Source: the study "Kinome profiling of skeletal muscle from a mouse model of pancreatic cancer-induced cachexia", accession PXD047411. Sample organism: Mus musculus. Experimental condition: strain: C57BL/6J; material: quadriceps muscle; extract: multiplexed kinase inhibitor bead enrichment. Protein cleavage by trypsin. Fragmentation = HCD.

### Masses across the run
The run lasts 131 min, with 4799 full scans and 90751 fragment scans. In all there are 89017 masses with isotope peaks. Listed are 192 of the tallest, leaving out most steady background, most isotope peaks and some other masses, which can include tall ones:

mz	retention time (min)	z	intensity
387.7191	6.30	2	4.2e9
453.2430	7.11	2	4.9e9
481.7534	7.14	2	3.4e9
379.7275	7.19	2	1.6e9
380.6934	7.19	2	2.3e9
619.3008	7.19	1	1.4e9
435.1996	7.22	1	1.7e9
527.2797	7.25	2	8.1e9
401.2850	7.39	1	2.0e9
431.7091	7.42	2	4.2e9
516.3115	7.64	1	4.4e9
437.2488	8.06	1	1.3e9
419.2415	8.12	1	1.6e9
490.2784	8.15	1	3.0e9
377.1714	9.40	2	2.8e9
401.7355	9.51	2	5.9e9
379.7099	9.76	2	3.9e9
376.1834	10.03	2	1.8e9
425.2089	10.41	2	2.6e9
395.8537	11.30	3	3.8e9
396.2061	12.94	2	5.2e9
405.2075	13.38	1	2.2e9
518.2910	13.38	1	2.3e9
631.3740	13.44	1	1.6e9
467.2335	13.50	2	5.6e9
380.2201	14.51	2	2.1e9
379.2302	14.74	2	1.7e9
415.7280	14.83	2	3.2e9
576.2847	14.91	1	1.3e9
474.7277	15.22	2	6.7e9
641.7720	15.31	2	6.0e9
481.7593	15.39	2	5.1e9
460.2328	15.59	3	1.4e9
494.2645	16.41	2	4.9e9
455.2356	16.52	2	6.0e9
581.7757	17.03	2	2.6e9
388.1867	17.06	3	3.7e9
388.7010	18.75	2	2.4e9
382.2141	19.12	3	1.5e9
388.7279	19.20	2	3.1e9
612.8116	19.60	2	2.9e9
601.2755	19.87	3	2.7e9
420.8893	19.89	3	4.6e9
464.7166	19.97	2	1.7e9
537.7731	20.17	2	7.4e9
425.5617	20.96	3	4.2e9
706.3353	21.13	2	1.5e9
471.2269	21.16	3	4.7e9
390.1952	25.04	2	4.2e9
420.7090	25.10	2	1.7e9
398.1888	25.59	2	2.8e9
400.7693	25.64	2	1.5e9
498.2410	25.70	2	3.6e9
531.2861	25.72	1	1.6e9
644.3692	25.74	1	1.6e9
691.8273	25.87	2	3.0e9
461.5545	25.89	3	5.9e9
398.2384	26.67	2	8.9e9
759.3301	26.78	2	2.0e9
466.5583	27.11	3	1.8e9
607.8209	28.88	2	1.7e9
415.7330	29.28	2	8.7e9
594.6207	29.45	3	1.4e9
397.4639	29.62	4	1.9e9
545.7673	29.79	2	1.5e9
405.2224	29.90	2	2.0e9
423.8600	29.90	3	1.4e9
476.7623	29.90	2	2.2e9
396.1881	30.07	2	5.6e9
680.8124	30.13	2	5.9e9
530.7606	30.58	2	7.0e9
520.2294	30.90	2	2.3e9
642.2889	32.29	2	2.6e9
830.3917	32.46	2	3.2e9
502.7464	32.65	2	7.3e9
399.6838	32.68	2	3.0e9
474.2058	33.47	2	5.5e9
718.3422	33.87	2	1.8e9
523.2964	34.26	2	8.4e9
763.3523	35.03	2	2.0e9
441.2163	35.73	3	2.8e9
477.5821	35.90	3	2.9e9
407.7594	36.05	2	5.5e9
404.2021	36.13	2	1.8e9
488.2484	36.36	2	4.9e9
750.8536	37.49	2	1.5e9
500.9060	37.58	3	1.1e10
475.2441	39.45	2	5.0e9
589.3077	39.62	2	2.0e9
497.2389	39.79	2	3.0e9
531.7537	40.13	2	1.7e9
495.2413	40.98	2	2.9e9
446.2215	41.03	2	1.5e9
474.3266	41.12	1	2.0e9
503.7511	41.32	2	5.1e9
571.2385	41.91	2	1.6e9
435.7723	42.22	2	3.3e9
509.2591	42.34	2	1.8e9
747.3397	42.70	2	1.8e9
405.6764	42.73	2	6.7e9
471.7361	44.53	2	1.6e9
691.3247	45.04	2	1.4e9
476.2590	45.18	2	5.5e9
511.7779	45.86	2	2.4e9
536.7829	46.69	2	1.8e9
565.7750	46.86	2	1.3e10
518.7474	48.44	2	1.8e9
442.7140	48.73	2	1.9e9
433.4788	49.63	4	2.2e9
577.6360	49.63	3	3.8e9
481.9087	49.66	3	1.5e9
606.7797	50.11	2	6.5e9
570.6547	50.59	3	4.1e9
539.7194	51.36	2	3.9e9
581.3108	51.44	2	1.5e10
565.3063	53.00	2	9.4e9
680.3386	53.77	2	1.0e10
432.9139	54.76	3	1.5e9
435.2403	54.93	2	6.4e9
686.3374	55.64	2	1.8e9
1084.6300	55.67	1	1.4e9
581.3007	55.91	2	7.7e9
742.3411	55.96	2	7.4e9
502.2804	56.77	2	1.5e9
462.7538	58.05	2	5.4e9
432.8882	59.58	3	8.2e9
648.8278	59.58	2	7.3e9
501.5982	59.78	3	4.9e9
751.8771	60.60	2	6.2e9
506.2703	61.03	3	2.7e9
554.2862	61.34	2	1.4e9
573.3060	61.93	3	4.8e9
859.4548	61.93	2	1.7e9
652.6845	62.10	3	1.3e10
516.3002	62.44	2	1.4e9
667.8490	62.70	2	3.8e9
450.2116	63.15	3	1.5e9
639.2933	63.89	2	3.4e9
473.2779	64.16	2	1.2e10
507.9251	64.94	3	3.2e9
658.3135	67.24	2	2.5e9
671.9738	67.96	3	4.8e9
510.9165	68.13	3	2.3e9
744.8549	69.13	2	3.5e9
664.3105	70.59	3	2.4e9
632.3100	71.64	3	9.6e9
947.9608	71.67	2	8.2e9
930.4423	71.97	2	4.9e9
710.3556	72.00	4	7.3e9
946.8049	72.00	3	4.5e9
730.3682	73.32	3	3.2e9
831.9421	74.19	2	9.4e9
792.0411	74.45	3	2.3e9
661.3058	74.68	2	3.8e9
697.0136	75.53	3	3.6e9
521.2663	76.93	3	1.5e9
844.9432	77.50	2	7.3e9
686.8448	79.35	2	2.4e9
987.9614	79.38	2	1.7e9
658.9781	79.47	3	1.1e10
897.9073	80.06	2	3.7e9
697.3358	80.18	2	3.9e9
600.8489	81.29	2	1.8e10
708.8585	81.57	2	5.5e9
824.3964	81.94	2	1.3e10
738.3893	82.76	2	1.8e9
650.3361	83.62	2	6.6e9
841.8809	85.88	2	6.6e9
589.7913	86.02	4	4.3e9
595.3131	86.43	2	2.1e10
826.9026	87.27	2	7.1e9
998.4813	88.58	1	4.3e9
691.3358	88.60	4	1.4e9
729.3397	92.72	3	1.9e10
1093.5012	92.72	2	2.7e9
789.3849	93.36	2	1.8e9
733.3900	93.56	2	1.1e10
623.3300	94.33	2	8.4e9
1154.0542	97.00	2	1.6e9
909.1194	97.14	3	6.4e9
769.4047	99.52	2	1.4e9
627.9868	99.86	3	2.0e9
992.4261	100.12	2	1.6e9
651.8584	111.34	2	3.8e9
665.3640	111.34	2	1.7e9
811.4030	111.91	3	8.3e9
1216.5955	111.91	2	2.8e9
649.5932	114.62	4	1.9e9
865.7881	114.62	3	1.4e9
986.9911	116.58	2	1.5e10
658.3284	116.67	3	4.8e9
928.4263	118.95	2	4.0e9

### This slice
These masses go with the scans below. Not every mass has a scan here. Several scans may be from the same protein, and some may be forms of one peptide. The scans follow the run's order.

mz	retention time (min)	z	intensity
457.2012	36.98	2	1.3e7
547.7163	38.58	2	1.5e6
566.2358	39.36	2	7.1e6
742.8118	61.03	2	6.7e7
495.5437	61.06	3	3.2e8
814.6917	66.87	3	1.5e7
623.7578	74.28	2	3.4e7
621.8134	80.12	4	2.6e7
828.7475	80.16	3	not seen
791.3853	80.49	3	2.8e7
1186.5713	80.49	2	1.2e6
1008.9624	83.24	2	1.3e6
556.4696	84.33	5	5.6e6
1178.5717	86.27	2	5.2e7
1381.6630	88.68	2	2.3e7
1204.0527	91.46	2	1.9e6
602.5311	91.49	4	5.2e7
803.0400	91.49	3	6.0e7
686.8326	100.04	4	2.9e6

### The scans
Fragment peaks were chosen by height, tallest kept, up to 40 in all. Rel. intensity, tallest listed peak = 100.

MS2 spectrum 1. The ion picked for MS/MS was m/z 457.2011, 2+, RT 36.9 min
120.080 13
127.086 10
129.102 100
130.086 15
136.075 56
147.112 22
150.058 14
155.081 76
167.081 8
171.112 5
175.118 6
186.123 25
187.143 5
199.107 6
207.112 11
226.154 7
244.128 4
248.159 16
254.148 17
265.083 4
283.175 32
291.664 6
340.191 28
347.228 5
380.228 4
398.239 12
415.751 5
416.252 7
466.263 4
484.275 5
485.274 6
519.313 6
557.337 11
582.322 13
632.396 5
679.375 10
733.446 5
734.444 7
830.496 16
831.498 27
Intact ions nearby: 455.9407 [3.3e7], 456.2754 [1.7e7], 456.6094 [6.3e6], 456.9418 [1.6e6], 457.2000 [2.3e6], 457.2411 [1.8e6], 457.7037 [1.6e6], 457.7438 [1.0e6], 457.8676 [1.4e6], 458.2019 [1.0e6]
Putative peptide: YDKIEDM - 0.30
From: Myosin-4 (Myh4, Q5SX39) (or a close relative), if the peptide is right
Peak assignments: 136.075 is Y immonium | 150.058 is y1 | 265.083 is y2

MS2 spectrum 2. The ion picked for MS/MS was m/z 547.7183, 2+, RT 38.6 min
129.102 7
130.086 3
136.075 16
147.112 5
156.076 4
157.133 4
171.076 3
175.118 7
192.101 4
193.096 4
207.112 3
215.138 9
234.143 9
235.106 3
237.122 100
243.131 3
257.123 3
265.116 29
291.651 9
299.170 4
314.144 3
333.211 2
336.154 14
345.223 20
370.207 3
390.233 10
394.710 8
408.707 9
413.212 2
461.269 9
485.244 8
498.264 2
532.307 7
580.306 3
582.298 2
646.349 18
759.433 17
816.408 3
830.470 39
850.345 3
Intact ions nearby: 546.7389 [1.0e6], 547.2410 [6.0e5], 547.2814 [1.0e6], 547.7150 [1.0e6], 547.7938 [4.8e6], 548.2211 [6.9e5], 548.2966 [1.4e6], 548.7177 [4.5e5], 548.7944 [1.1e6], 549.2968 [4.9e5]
Putative peptide: unidentified

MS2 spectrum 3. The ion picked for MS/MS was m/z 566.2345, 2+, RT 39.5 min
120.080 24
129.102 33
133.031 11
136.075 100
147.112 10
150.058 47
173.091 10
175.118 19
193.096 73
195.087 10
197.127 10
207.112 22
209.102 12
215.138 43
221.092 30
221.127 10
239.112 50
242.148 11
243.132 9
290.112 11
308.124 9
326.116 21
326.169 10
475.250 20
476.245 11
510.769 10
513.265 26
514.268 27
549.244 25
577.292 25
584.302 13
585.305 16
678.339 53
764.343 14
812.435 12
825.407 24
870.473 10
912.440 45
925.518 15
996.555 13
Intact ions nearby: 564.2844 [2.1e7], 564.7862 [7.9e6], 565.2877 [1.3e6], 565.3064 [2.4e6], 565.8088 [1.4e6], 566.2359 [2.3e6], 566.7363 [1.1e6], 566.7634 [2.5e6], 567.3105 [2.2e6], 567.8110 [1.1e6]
Putative peptide: YDKIEDM[+15.9949]AM - 0.55
From: Myosin-4 (Myh4, Q5SX39) (or a close relative), if the peptide is right
Peak assignments: 136.075 is Y immonium | 150.058 is y1 | 221.092 is y2 | 764.343 is b6

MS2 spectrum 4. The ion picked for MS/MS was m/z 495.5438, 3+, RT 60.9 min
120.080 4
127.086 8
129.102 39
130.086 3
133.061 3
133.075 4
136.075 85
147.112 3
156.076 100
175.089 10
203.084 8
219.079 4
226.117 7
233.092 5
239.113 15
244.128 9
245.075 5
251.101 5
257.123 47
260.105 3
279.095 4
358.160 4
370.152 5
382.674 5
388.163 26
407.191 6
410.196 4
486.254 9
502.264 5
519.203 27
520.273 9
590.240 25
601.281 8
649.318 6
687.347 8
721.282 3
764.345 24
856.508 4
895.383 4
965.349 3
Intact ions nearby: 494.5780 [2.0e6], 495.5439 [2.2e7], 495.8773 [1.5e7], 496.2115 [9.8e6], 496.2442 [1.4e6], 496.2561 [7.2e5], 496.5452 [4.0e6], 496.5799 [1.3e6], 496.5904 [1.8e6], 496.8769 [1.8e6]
Putative peptide: YDKIEDMAMMTH - 0.99
From: Myosin-4 (Myh4, Q5SX39) (or a close relative)
Peak assignments: 136.075 is Y immonium | 156.076 is y1 | 175.089 is int. MA-28 | 203.084 is int. MA | 233.092 is int. MT | 239.113 is y2-18 | 244.128 is int. DK | 245.075 is int. ED | 251.101 is a2 | 257.123 is y2 | 260.105 is y4^2+ | 279.095 is b2 | 358.160 is int. IED | 370.152 is y3-18 | 382.674 is b6^2+ | 388.163 is y3 | 407.191 is b3 | 486.254 is int. DKIE | 502.264 is b4-18 | 519.203 is y4 | 520.273 is b4 | 590.240 is y5 | 649.318 is b5 | 721.282 is y6 | 764.345 is b6 | 895.383 is b7 | 965.349 is y8

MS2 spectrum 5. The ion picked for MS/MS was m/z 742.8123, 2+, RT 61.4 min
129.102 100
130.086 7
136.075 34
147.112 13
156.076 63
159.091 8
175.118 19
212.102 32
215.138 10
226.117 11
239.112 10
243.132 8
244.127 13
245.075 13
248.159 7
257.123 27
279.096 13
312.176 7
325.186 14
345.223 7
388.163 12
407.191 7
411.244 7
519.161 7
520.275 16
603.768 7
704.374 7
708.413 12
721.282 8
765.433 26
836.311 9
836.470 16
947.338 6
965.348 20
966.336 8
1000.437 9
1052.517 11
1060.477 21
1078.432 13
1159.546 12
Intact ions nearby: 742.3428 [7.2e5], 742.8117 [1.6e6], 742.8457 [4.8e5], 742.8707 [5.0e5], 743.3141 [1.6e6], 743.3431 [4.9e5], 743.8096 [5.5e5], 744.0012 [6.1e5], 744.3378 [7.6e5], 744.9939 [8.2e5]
Same neutral mass as scan 4, in a different charge state. Recurring here: that scan's b2, b3, b4, y1, y2, y3, y6 and y8.
Putative peptide: YDKIEDMAMMTH - 0.99
From: Myosin-4 (Myh4, Q5SX39) (or a close relative)
Peak assignments: 136.075 is Y immonium | 156.076 is y1 | 239.112 is y2-18 | 257.123 is y2 | 279.096 is b2 | 388.163 is y3 | 407.191 is b3 | 520.275 is b4 | 603.768 is y10^2+ | 721.282 is y6 | 836.311 is y7 | 947.338 is y8-18 | 965.348 is y8 | 1078.432 is y9

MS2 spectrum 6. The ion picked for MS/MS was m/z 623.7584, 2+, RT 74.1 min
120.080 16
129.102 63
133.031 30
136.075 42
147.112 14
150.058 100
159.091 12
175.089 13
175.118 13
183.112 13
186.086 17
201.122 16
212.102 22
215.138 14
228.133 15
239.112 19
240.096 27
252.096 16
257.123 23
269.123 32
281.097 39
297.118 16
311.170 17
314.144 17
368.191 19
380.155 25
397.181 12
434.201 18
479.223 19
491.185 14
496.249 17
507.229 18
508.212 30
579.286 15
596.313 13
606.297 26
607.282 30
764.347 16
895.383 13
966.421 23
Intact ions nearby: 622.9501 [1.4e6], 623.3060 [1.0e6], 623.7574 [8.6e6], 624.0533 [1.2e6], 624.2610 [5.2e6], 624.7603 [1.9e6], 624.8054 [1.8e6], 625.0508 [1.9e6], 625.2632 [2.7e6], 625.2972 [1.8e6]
Compared with scan 4, this peptide measures about 238.11 Da lighter. Recurring here: scan 4's b6 and b7. Moved by the same mass: scan 4's y3 to 150.058 (y1 here), y4 to 281.097 (y2 here).
Putative peptide: YDKIEDMAMM - 0.80
From: Myosin-4 (Myh4, Q5SX39) (or a close relative), if the peptide is right
Peak assignments: 136.075 is Y immonium | 150.058 is y1 | 281.097 is y2 | 764.347 is b6 | 895.383 is b7 | 966.421 is b8

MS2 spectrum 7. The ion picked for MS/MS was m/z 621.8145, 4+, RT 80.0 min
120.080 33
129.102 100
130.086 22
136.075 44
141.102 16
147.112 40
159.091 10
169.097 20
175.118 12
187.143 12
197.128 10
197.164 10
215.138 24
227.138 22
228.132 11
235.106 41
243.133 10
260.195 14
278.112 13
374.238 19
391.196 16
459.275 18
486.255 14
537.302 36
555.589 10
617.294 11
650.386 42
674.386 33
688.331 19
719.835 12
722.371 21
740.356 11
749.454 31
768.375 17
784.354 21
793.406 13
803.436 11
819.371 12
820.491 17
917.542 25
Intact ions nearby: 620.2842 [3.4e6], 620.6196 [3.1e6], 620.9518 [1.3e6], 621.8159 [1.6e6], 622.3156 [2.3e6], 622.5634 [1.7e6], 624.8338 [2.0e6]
Putative peptide: KIEDMAMMTHLHEPAVLYNLK - 0.99
From: Myosin-4 (Myh4, Q5SX39) (or a close relative)
Peak assignments: 129.102 is y1-18 | 130.086 is y1-17 | 136.075 is Y immonium | 141.102 is int. PA-28 | 147.112 is y1 | 169.097 is int. PA | 215.138 is int. IE-28 | 228.132 is int. NL | 243.133 is int. IE | 260.195 is y2 | 278.112 is int. YN | 374.238 is y3 | 391.196 is int. LYN | 459.275 is y8^2+ | 486.255 is b4 | 537.302 is y4 | 555.589 is b14^3+ | 617.294 is b5 | 650.386 is y5 | 688.331 is b6 | 719.835 is b12^2+ | 749.454 is y6 | 784.354 is b13^2+ | 819.371 is b7 | 820.491 is y7 | 917.542 is y8

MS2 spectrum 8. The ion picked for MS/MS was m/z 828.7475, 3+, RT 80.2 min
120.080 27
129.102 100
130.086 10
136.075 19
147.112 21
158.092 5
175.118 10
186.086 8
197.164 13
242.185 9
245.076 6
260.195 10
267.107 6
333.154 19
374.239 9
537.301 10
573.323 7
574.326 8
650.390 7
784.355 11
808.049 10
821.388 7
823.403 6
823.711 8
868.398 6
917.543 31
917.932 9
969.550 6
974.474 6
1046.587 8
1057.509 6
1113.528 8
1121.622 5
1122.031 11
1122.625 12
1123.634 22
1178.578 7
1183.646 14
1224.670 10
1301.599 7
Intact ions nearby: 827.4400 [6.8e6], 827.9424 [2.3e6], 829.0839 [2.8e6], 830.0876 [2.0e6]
The same neutral mass as scan 7, in a different charge state and at about the same time. The peaks in common include scan 7's b13^2+, y1, y2, y3, y4, y5 and y8.
Putative peptide: KIEDMAMMTHLHEPAVLYNLK - 0.99
From: Myosin-4 (Myh4, Q5SX39) (or a close relative)
Peak assignments: 129.102 is y1-18 | 130.086 is y1-17 | 136.075 is Y immonium | 147.112 is y1 | 242.185 is b2 | 245.076 is int. ED | 260.195 is y2 | 267.107 is int. HE | 374.239 is y3 | 537.301 is y4 | 650.390 is y5 | 784.355 is b13^2+ | 868.398 is b15^2+ | 917.543 is y8 | 917.932 is b16^2+ | 974.474 is b17^2+ | 1046.587 is y9 | 1057.509 is y18^2+ | 1113.528 is y19-17^2+ | 1122.031 is y19^2+ | 1178.578 is y20^2+ | 1183.646 is y10 | 1301.599 is b11

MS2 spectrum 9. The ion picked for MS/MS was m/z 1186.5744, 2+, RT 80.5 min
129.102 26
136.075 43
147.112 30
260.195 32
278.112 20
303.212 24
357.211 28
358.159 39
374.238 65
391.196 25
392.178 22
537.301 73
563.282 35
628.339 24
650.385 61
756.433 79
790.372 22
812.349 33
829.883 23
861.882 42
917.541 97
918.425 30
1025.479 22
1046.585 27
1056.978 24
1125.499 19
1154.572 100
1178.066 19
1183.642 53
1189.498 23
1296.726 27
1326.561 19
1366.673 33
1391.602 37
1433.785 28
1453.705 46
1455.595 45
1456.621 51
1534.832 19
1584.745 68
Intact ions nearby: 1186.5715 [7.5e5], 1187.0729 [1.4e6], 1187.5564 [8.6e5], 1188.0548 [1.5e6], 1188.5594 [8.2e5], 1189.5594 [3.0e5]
Putative peptide: IEDMAM[+15.9949]MTHLHEPAVLYNLK - 0.40; or IEDMAMM[+15.9949]THLHEPAVLYNLK - 0.30; or IEDM[+15.9949]AMMTHLHEPAVLYNLK - 0.25
Too few site-determining ions to place the modification firmly.
From: Myosin-4 (Myh4, Q5SX39) (or a close relative)
Peak assignments, taking the likeliest candidate: 129.102 is y1-18 | 136.075 is Y immonium | 147.112 is y1 | 260.195 is y2 | 278.112 is int. YN | 357.211 is y3-17 | 358.159 is b3 | 374.238 is y3 | 391.196 is int. LYN | 537.301 is y4 | 650.385 is y5 | 812.349 is b14^2+ | 861.882 is b15^2+ | 917.541 is y8 | 918.425 is b16^2+ | 1046.585 is y9 | 1056.978 is b18^2+ | 1125.499 is b10-64 | 1154.572 is parent-64^2+ | 1178.066 is parent-17^2+ | 1183.642 is y10 | 1189.498 is b10 | 1296.726 is y11 | 1326.561 is b11 | 1391.602 is b12-64 | 1433.785 is y12 | 1455.595 is b12 | 1534.832 is y13

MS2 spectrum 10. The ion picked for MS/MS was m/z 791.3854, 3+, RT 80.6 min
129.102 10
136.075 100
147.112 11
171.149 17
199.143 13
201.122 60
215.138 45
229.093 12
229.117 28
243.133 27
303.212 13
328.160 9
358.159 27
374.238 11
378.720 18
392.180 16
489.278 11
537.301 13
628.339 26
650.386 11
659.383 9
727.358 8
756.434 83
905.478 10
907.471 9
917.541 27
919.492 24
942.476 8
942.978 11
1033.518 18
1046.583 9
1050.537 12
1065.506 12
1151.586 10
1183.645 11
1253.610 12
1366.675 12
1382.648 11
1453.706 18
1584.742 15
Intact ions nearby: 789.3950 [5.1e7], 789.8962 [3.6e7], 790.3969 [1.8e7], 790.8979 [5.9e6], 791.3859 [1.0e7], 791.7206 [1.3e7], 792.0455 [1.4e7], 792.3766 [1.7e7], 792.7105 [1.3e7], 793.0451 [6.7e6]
Putative peptide: IEDMAM[+15.9949]MTHLHEPAVLYNLK - 0.50; or IEDMAMM[+15.9949]THLHEPAVLYNLK - 0.45
Too few site-determining ions to place the modification firmly.
From: Myosin-4 (Myh4, Q5SX39) (or a close relative)
Peak assignments, taking the likeliest candidate: 129.102 is y1-18 | 136.075 is Y immonium | 147.112 is y1 | 215.138 is a2 | 243.133 is b2 | 358.159 is b3 | 374.238 is y3 | 537.301 is y4 | 650.386 is y5 | 917.541 is y8 | 942.476 is y16^2+ | 942.978 is y16^2+ M+1 | 1046.583 is y9 | 1065.506 is y18^2+ | 1183.645 is y10

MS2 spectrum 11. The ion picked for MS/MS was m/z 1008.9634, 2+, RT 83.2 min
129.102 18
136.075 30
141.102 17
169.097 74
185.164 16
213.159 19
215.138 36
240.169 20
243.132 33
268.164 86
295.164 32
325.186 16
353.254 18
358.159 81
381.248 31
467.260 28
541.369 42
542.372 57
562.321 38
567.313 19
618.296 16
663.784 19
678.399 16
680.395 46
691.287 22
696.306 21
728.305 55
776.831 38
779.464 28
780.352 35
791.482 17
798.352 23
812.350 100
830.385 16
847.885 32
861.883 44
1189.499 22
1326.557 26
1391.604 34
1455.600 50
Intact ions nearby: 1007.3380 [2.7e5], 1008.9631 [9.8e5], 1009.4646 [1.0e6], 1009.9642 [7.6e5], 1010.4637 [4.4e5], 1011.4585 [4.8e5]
Putative peptide: IEDMAMM[+15.9949]THLHEPAVLY - 0.70; or IEDMAM[+15.9949]MTHLHEPAVLY - 0.25; or IEDM[+15.9949]AMMTHLHEPAVLY - 0.05
Too few site-determining ions to place the modification firmly.
From: Myosin-4 (Myh4, Q5SX39) (or a close relative)
Peak assignments, taking the likeliest candidate: 136.075 is Y immonium | 141.102 is int. PA-28 | 169.097 is int. PA | 185.164 is int. VL-28 | 213.159 is int. VL | 215.138 is a2 | 243.132 is b2 | 268.164 is int. PAV | 295.164 is y2 | 358.159 is b3 | 381.248 is int. PAVL | 562.321 is y5 | 663.784 is b11^2+ | 728.305 is b12^2+ | 776.831 is b13^2+ | 812.350 is b14^2+ | 830.385 is y14^2+ | 861.883 is b15^2+ | 1189.499 is b10 | 1326.557 is b11 | 1391.604 is b12-64 | 1455.600 is b12

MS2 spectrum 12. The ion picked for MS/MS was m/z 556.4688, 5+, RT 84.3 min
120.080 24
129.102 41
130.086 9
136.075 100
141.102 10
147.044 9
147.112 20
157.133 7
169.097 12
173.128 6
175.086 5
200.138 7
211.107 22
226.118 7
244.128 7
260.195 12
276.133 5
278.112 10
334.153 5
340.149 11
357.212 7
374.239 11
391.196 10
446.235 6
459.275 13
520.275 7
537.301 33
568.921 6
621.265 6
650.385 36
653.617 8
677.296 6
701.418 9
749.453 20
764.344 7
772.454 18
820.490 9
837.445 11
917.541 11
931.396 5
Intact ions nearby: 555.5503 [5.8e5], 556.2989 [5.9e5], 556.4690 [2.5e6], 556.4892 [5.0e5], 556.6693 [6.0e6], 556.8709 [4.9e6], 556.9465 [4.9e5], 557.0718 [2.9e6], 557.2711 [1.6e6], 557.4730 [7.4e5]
Putative peptide: YDKIEDMAM[+15.9949]MTHLHEPAVLYNLK - 0.30; or YDKIEDM[+15.9949]AMMTHLHEPAVLYNLK - 0.30; or YDKIEDMAMM[+15.9949]THLHEPAVLYNLK - 0.30
Too few site-determining ions to place the modification firmly.
From: Myosin-4 (Myh4, Q5SX39) (or a close relative)
Peak assignments, taking the likeliest candidate: 129.102 is y1-18 | 130.086 is y1-17 | 136.075 is Y immonium | 141.102 is int. PA-28 | 147.112 is y1 | 169.097 is int. PA | 244.128 is int. DK | 260.195 is y2 | 278.112 is int. YN | 357.212 is y3-17 | 374.239 is y3 | 391.196 is int. LYN | 459.275 is y8^2+ | 520.275 is b4 | 537.301 is y4 | 621.265 is b15^3+ | 650.385 is y5 | 653.617 is b16^3+ | 677.296 is b17^3+ | 749.453 is y6 | 764.344 is b6 | 820.490 is y7 | 917.541 is y8 | 931.396 is b15^2+

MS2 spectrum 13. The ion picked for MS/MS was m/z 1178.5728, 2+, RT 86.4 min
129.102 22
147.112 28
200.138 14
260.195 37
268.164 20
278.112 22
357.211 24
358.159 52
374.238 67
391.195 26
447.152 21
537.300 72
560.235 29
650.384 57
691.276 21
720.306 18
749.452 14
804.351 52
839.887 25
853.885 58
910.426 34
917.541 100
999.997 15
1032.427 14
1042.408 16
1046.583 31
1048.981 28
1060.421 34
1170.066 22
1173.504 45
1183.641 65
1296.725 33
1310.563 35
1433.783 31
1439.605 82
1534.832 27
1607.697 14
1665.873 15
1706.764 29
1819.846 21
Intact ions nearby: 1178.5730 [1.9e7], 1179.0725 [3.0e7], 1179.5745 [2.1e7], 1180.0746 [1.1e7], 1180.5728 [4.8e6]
Against scan 8, this peptide measures about 128.09 Da lighter. The peaks in common include that scan's y1, y2, y3, y4, y5, y8, y9 and y10. Moved by the same mass, divided by the ion's charge: that scan's b11 to 1173.504 (b10 here), b13^2+ to 720.306 (b12^2+ here), b15^2+ to 804.351 (b14^2+ here), b16^2+ to 853.885 (b15^2+ here), b17^2+ to 910.426 (b16^2+ here).
Putative peptide: IEDMAMMTHLHEPAVLYNLK - 0.99
From: Myosin-4 (Myh4, Q5SX39) (or a close relative)
Peak assignments: 129.102 is y1-18 | 147.112 is y1 | 260.195 is y2 | 268.164 is int. PAV | 278.112 is int. YN | 357.211 is y3-17 | 358.159 is b3 | 374.238 is y3 | 391.195 is int. LYN | 447.152 is int. EDMA | 537.300 is y4 | 560.235 is b5 | 650.384 is y5 | 691.276 is b6 | 720.306 is b12^2+ | 749.452 is y6 | 804.351 is b14^2+ | 853.885 is b15^2+ | 910.426 is b16^2+ | 917.541 is y8 | 999.997 is y17^2+ | 1032.427 is a9 | 1042.408 is b9-18 | 1046.583 is y9 | 1048.981 is b18^2+ | 1060.421 is b9 | 1170.066 is parent-17^2+ | 1173.504 is b10 | 1183.641 is y10 | 1296.725 is y11 | 1310.563 is b11 | 1433.783 is y12 | 1439.605 is b12 | 1534.832 is y13 | 1607.697 is b14 | 1665.873 is y14 | 1706.764 is b15 | 1819.846 is b16

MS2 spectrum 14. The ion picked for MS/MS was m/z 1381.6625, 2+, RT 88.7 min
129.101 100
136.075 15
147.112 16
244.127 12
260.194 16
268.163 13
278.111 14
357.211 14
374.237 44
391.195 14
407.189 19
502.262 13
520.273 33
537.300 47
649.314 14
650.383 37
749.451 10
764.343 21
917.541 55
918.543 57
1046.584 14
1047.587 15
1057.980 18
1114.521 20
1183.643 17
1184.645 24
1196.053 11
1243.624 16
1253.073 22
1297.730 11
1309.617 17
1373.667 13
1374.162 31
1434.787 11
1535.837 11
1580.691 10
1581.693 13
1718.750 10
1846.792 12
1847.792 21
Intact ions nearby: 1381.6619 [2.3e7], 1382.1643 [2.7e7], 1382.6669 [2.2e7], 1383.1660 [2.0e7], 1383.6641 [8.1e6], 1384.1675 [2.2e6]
Relative to scan 7, the neutral mass is about 278.08 Da heavier. The peaks in common include that scan's y1, y2, y3, y4, y5, y6 and y8. Moved by the same mass: that scan's b4 to 764.343 (b6 here).
Putative peptide: YDKIEDMAMMTHLHEPAVLYNLK - 0.99
From: Myosin-4 (Myh4, Q5SX39) (or a close relative)
Peak assignments: 129.101 is y1-18 | 136.075 is Y immonium | 147.112 is y1 | 244.127 is int. DK | 260.194 is y2 | 268.163 is int. PAV | 278.111 is int. YN | 357.211 is y3-17 | 374.237 is y3 | 391.195 is int. LYN | 407.189 is b3 | 502.262 is b4-18 | 520.273 is b4 | 537.300 is y4 | 649.314 is b5 | 650.383 is y5 | 749.451 is y6 | 764.343 is b6 | 917.541 is y8 | 918.543 is y8 M+1 | 1046.584 is y9 | 1047.587 is y9 M+1 | 1183.643 is y10 | 1184.645 is y10 M+1

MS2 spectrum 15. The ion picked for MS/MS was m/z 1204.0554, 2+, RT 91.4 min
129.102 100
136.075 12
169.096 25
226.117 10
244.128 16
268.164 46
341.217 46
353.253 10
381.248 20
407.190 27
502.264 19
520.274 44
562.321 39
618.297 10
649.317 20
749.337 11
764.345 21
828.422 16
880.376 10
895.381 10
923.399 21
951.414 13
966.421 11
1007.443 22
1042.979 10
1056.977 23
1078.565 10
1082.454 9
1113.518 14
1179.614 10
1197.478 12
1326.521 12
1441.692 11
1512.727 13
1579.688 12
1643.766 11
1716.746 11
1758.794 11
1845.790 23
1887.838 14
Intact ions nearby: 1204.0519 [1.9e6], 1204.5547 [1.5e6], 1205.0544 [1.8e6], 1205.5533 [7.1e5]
Compared with scan 14, the neutral mass is about 355.21 Da lighter. Recurring here: scan 14's b3, b4, b5 and b6. Moved by the same mass: scan 14's y8 to 562.321 (y5 here), y10 to 828.422 (y7 here).
Putative peptide: YDKIEDMAMMTHLHEPAVLY - 0.99
From: Myosin-4 (Myh4, Q5SX39) (or a close relative)
Peak assignments: 136.075 is Y immonium | 169.096 is int. PA | 244.128 is int. DK | 268.164 is int. PAV | 381.248 is int. PAVL | 407.190 is b3 | 502.264 is b4-18 | 520.274 is b4 | 562.321 is y5 | 649.317 is b5 | 764.345 is b6 | 828.422 is y7 | 895.381 is b7 | 923.399 is b15^2+ | 966.421 is b8 | 1007.443 is b17^2+ | 1056.977 is b18^2+ | 1078.565 is y9 | 1113.518 is b19^2+ | 1179.614 is y10 | 1441.692 is y12 | 1512.727 is y13 | 1579.688 is b13 | 1643.766 is y14 | 1716.746 is b14 | 1758.794 is y15 | 1845.790 is b15 | 1887.838 is y16

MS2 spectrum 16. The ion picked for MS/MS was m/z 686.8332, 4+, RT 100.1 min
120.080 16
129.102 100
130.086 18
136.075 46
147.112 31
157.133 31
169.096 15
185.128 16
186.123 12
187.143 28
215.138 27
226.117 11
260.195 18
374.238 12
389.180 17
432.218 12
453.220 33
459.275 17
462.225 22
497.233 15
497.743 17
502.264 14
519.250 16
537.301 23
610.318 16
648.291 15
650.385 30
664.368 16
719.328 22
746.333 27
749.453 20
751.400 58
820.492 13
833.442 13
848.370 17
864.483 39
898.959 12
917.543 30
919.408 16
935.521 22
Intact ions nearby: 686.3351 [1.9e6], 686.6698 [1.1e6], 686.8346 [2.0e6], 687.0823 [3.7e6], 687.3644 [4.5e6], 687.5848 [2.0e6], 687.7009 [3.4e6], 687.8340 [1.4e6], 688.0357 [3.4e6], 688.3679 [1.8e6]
Compared with scan 14, this peptide measures about 18.01 Da lighter. Recurring here: scan 14's y1, y2, y3, y4, y5, y6 and y8. Moved by the same mass: scan 14's b3 to 389.180, b4 to 502.264, b6 to 746.333.
Putative peptide: YD[-18.0106]KIEDMAMMTHLHEPAVLYNLK - 0.70; or YDKIED[-18.0106]MAMMTHLHEPAVLYNLK - 0.10
Too few site-determining ions to place the modification firmly.
From: Myosin-4 (Myh4, Q5SX39) (or a close relative)
Peak assignments, taking the likeliest candidate: 129.102 is y1-18 | 130.086 is y1-17 | 136.075 is Y immonium | 147.112 is y1 | 260.195 is y2 | 374.238 is y3 | 389.180 is b3 | 459.275 is y8^2+ | 502.264 is b4 | 537.301 is y4 | 650.385 is y5 | 746.333 is b6 | 749.453 is y6 | 820.492 is y7 | 833.442 is y14^2+ | 898.959 is y15^2+ | 917.543 is y8

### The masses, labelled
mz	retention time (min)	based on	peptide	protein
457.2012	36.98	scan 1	YDKIEDM (only a guess)	Myh4 (or a close relative), if the peptide is right
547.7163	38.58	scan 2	unknown	-
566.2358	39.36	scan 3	YDKIEDM[+15.9949]AM (uncertain)	Myh4 (or a close relative), if the peptide is right
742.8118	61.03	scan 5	YDKIEDMAMMTH	Myh4 (or a close relative)
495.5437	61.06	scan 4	YDKIEDMAMMTH	Myh4 (or a close relative)
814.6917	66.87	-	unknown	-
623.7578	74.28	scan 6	YDKIEDMAMM (uncertain)	Myh4 (or a close relative), if the peptide is right
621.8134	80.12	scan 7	KIEDMAMMTHLHEPAVLYNLK	Myh4 (or a close relative)
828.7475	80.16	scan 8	KIEDMAMMTHLHEPAVLYNLK	Myh4 (or a close relative)
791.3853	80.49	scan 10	IEDMAM[+15.9949]MTHLHEPAVLYNLK (site uncertain)	Myh4 (or a close relative)
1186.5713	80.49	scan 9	IEDMAM[+15.9949]MTHLHEPAVLYNLK (site uncertain)	Myh4 (or a close relative)
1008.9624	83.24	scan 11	IEDMAMM[+15.9949]THLHEPAVLY (site uncertain)	Myh4 (or a close relative)
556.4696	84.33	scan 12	YDKIEDMAM[+15.9949]MTHLHEPAVLYNLK (site uncertain)	Myh4 (or a close relative)
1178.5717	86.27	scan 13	IEDMAMMTHLHEPAVLYNLK	Myh4 (or a close relative)
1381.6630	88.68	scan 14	YDKIEDMAMMTHLHEPAVLYNLK	Myh4 (or a close relative)
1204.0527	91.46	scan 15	YDKIEDMAMMTHLHEPAVLY	Myh4 (or a close relative)
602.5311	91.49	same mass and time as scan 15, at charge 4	YDKIEDMAMMTHLHEPAVLY	Myh4 (or a close relative)
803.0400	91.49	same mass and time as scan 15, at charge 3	YDKIEDMAMMTHLHEPAVLY	Myh4 (or a close relative)
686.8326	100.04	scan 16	YD[-18.0106]KIEDMAMMTHLHEPAVLYNLK (site uncertain)	Myh4 (or a close relative)

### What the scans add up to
- Scans 4, 5, 7, 8, 9, 10, 11, 12, 13, 14, 15 and 16: 6 peptides of Myosin-4 (Myh4, Q5SX39). These scans cover residues 85-107 of its 1939 residues. Each could also come from a close relative. Scans 1, 3 and 6 may belong here too.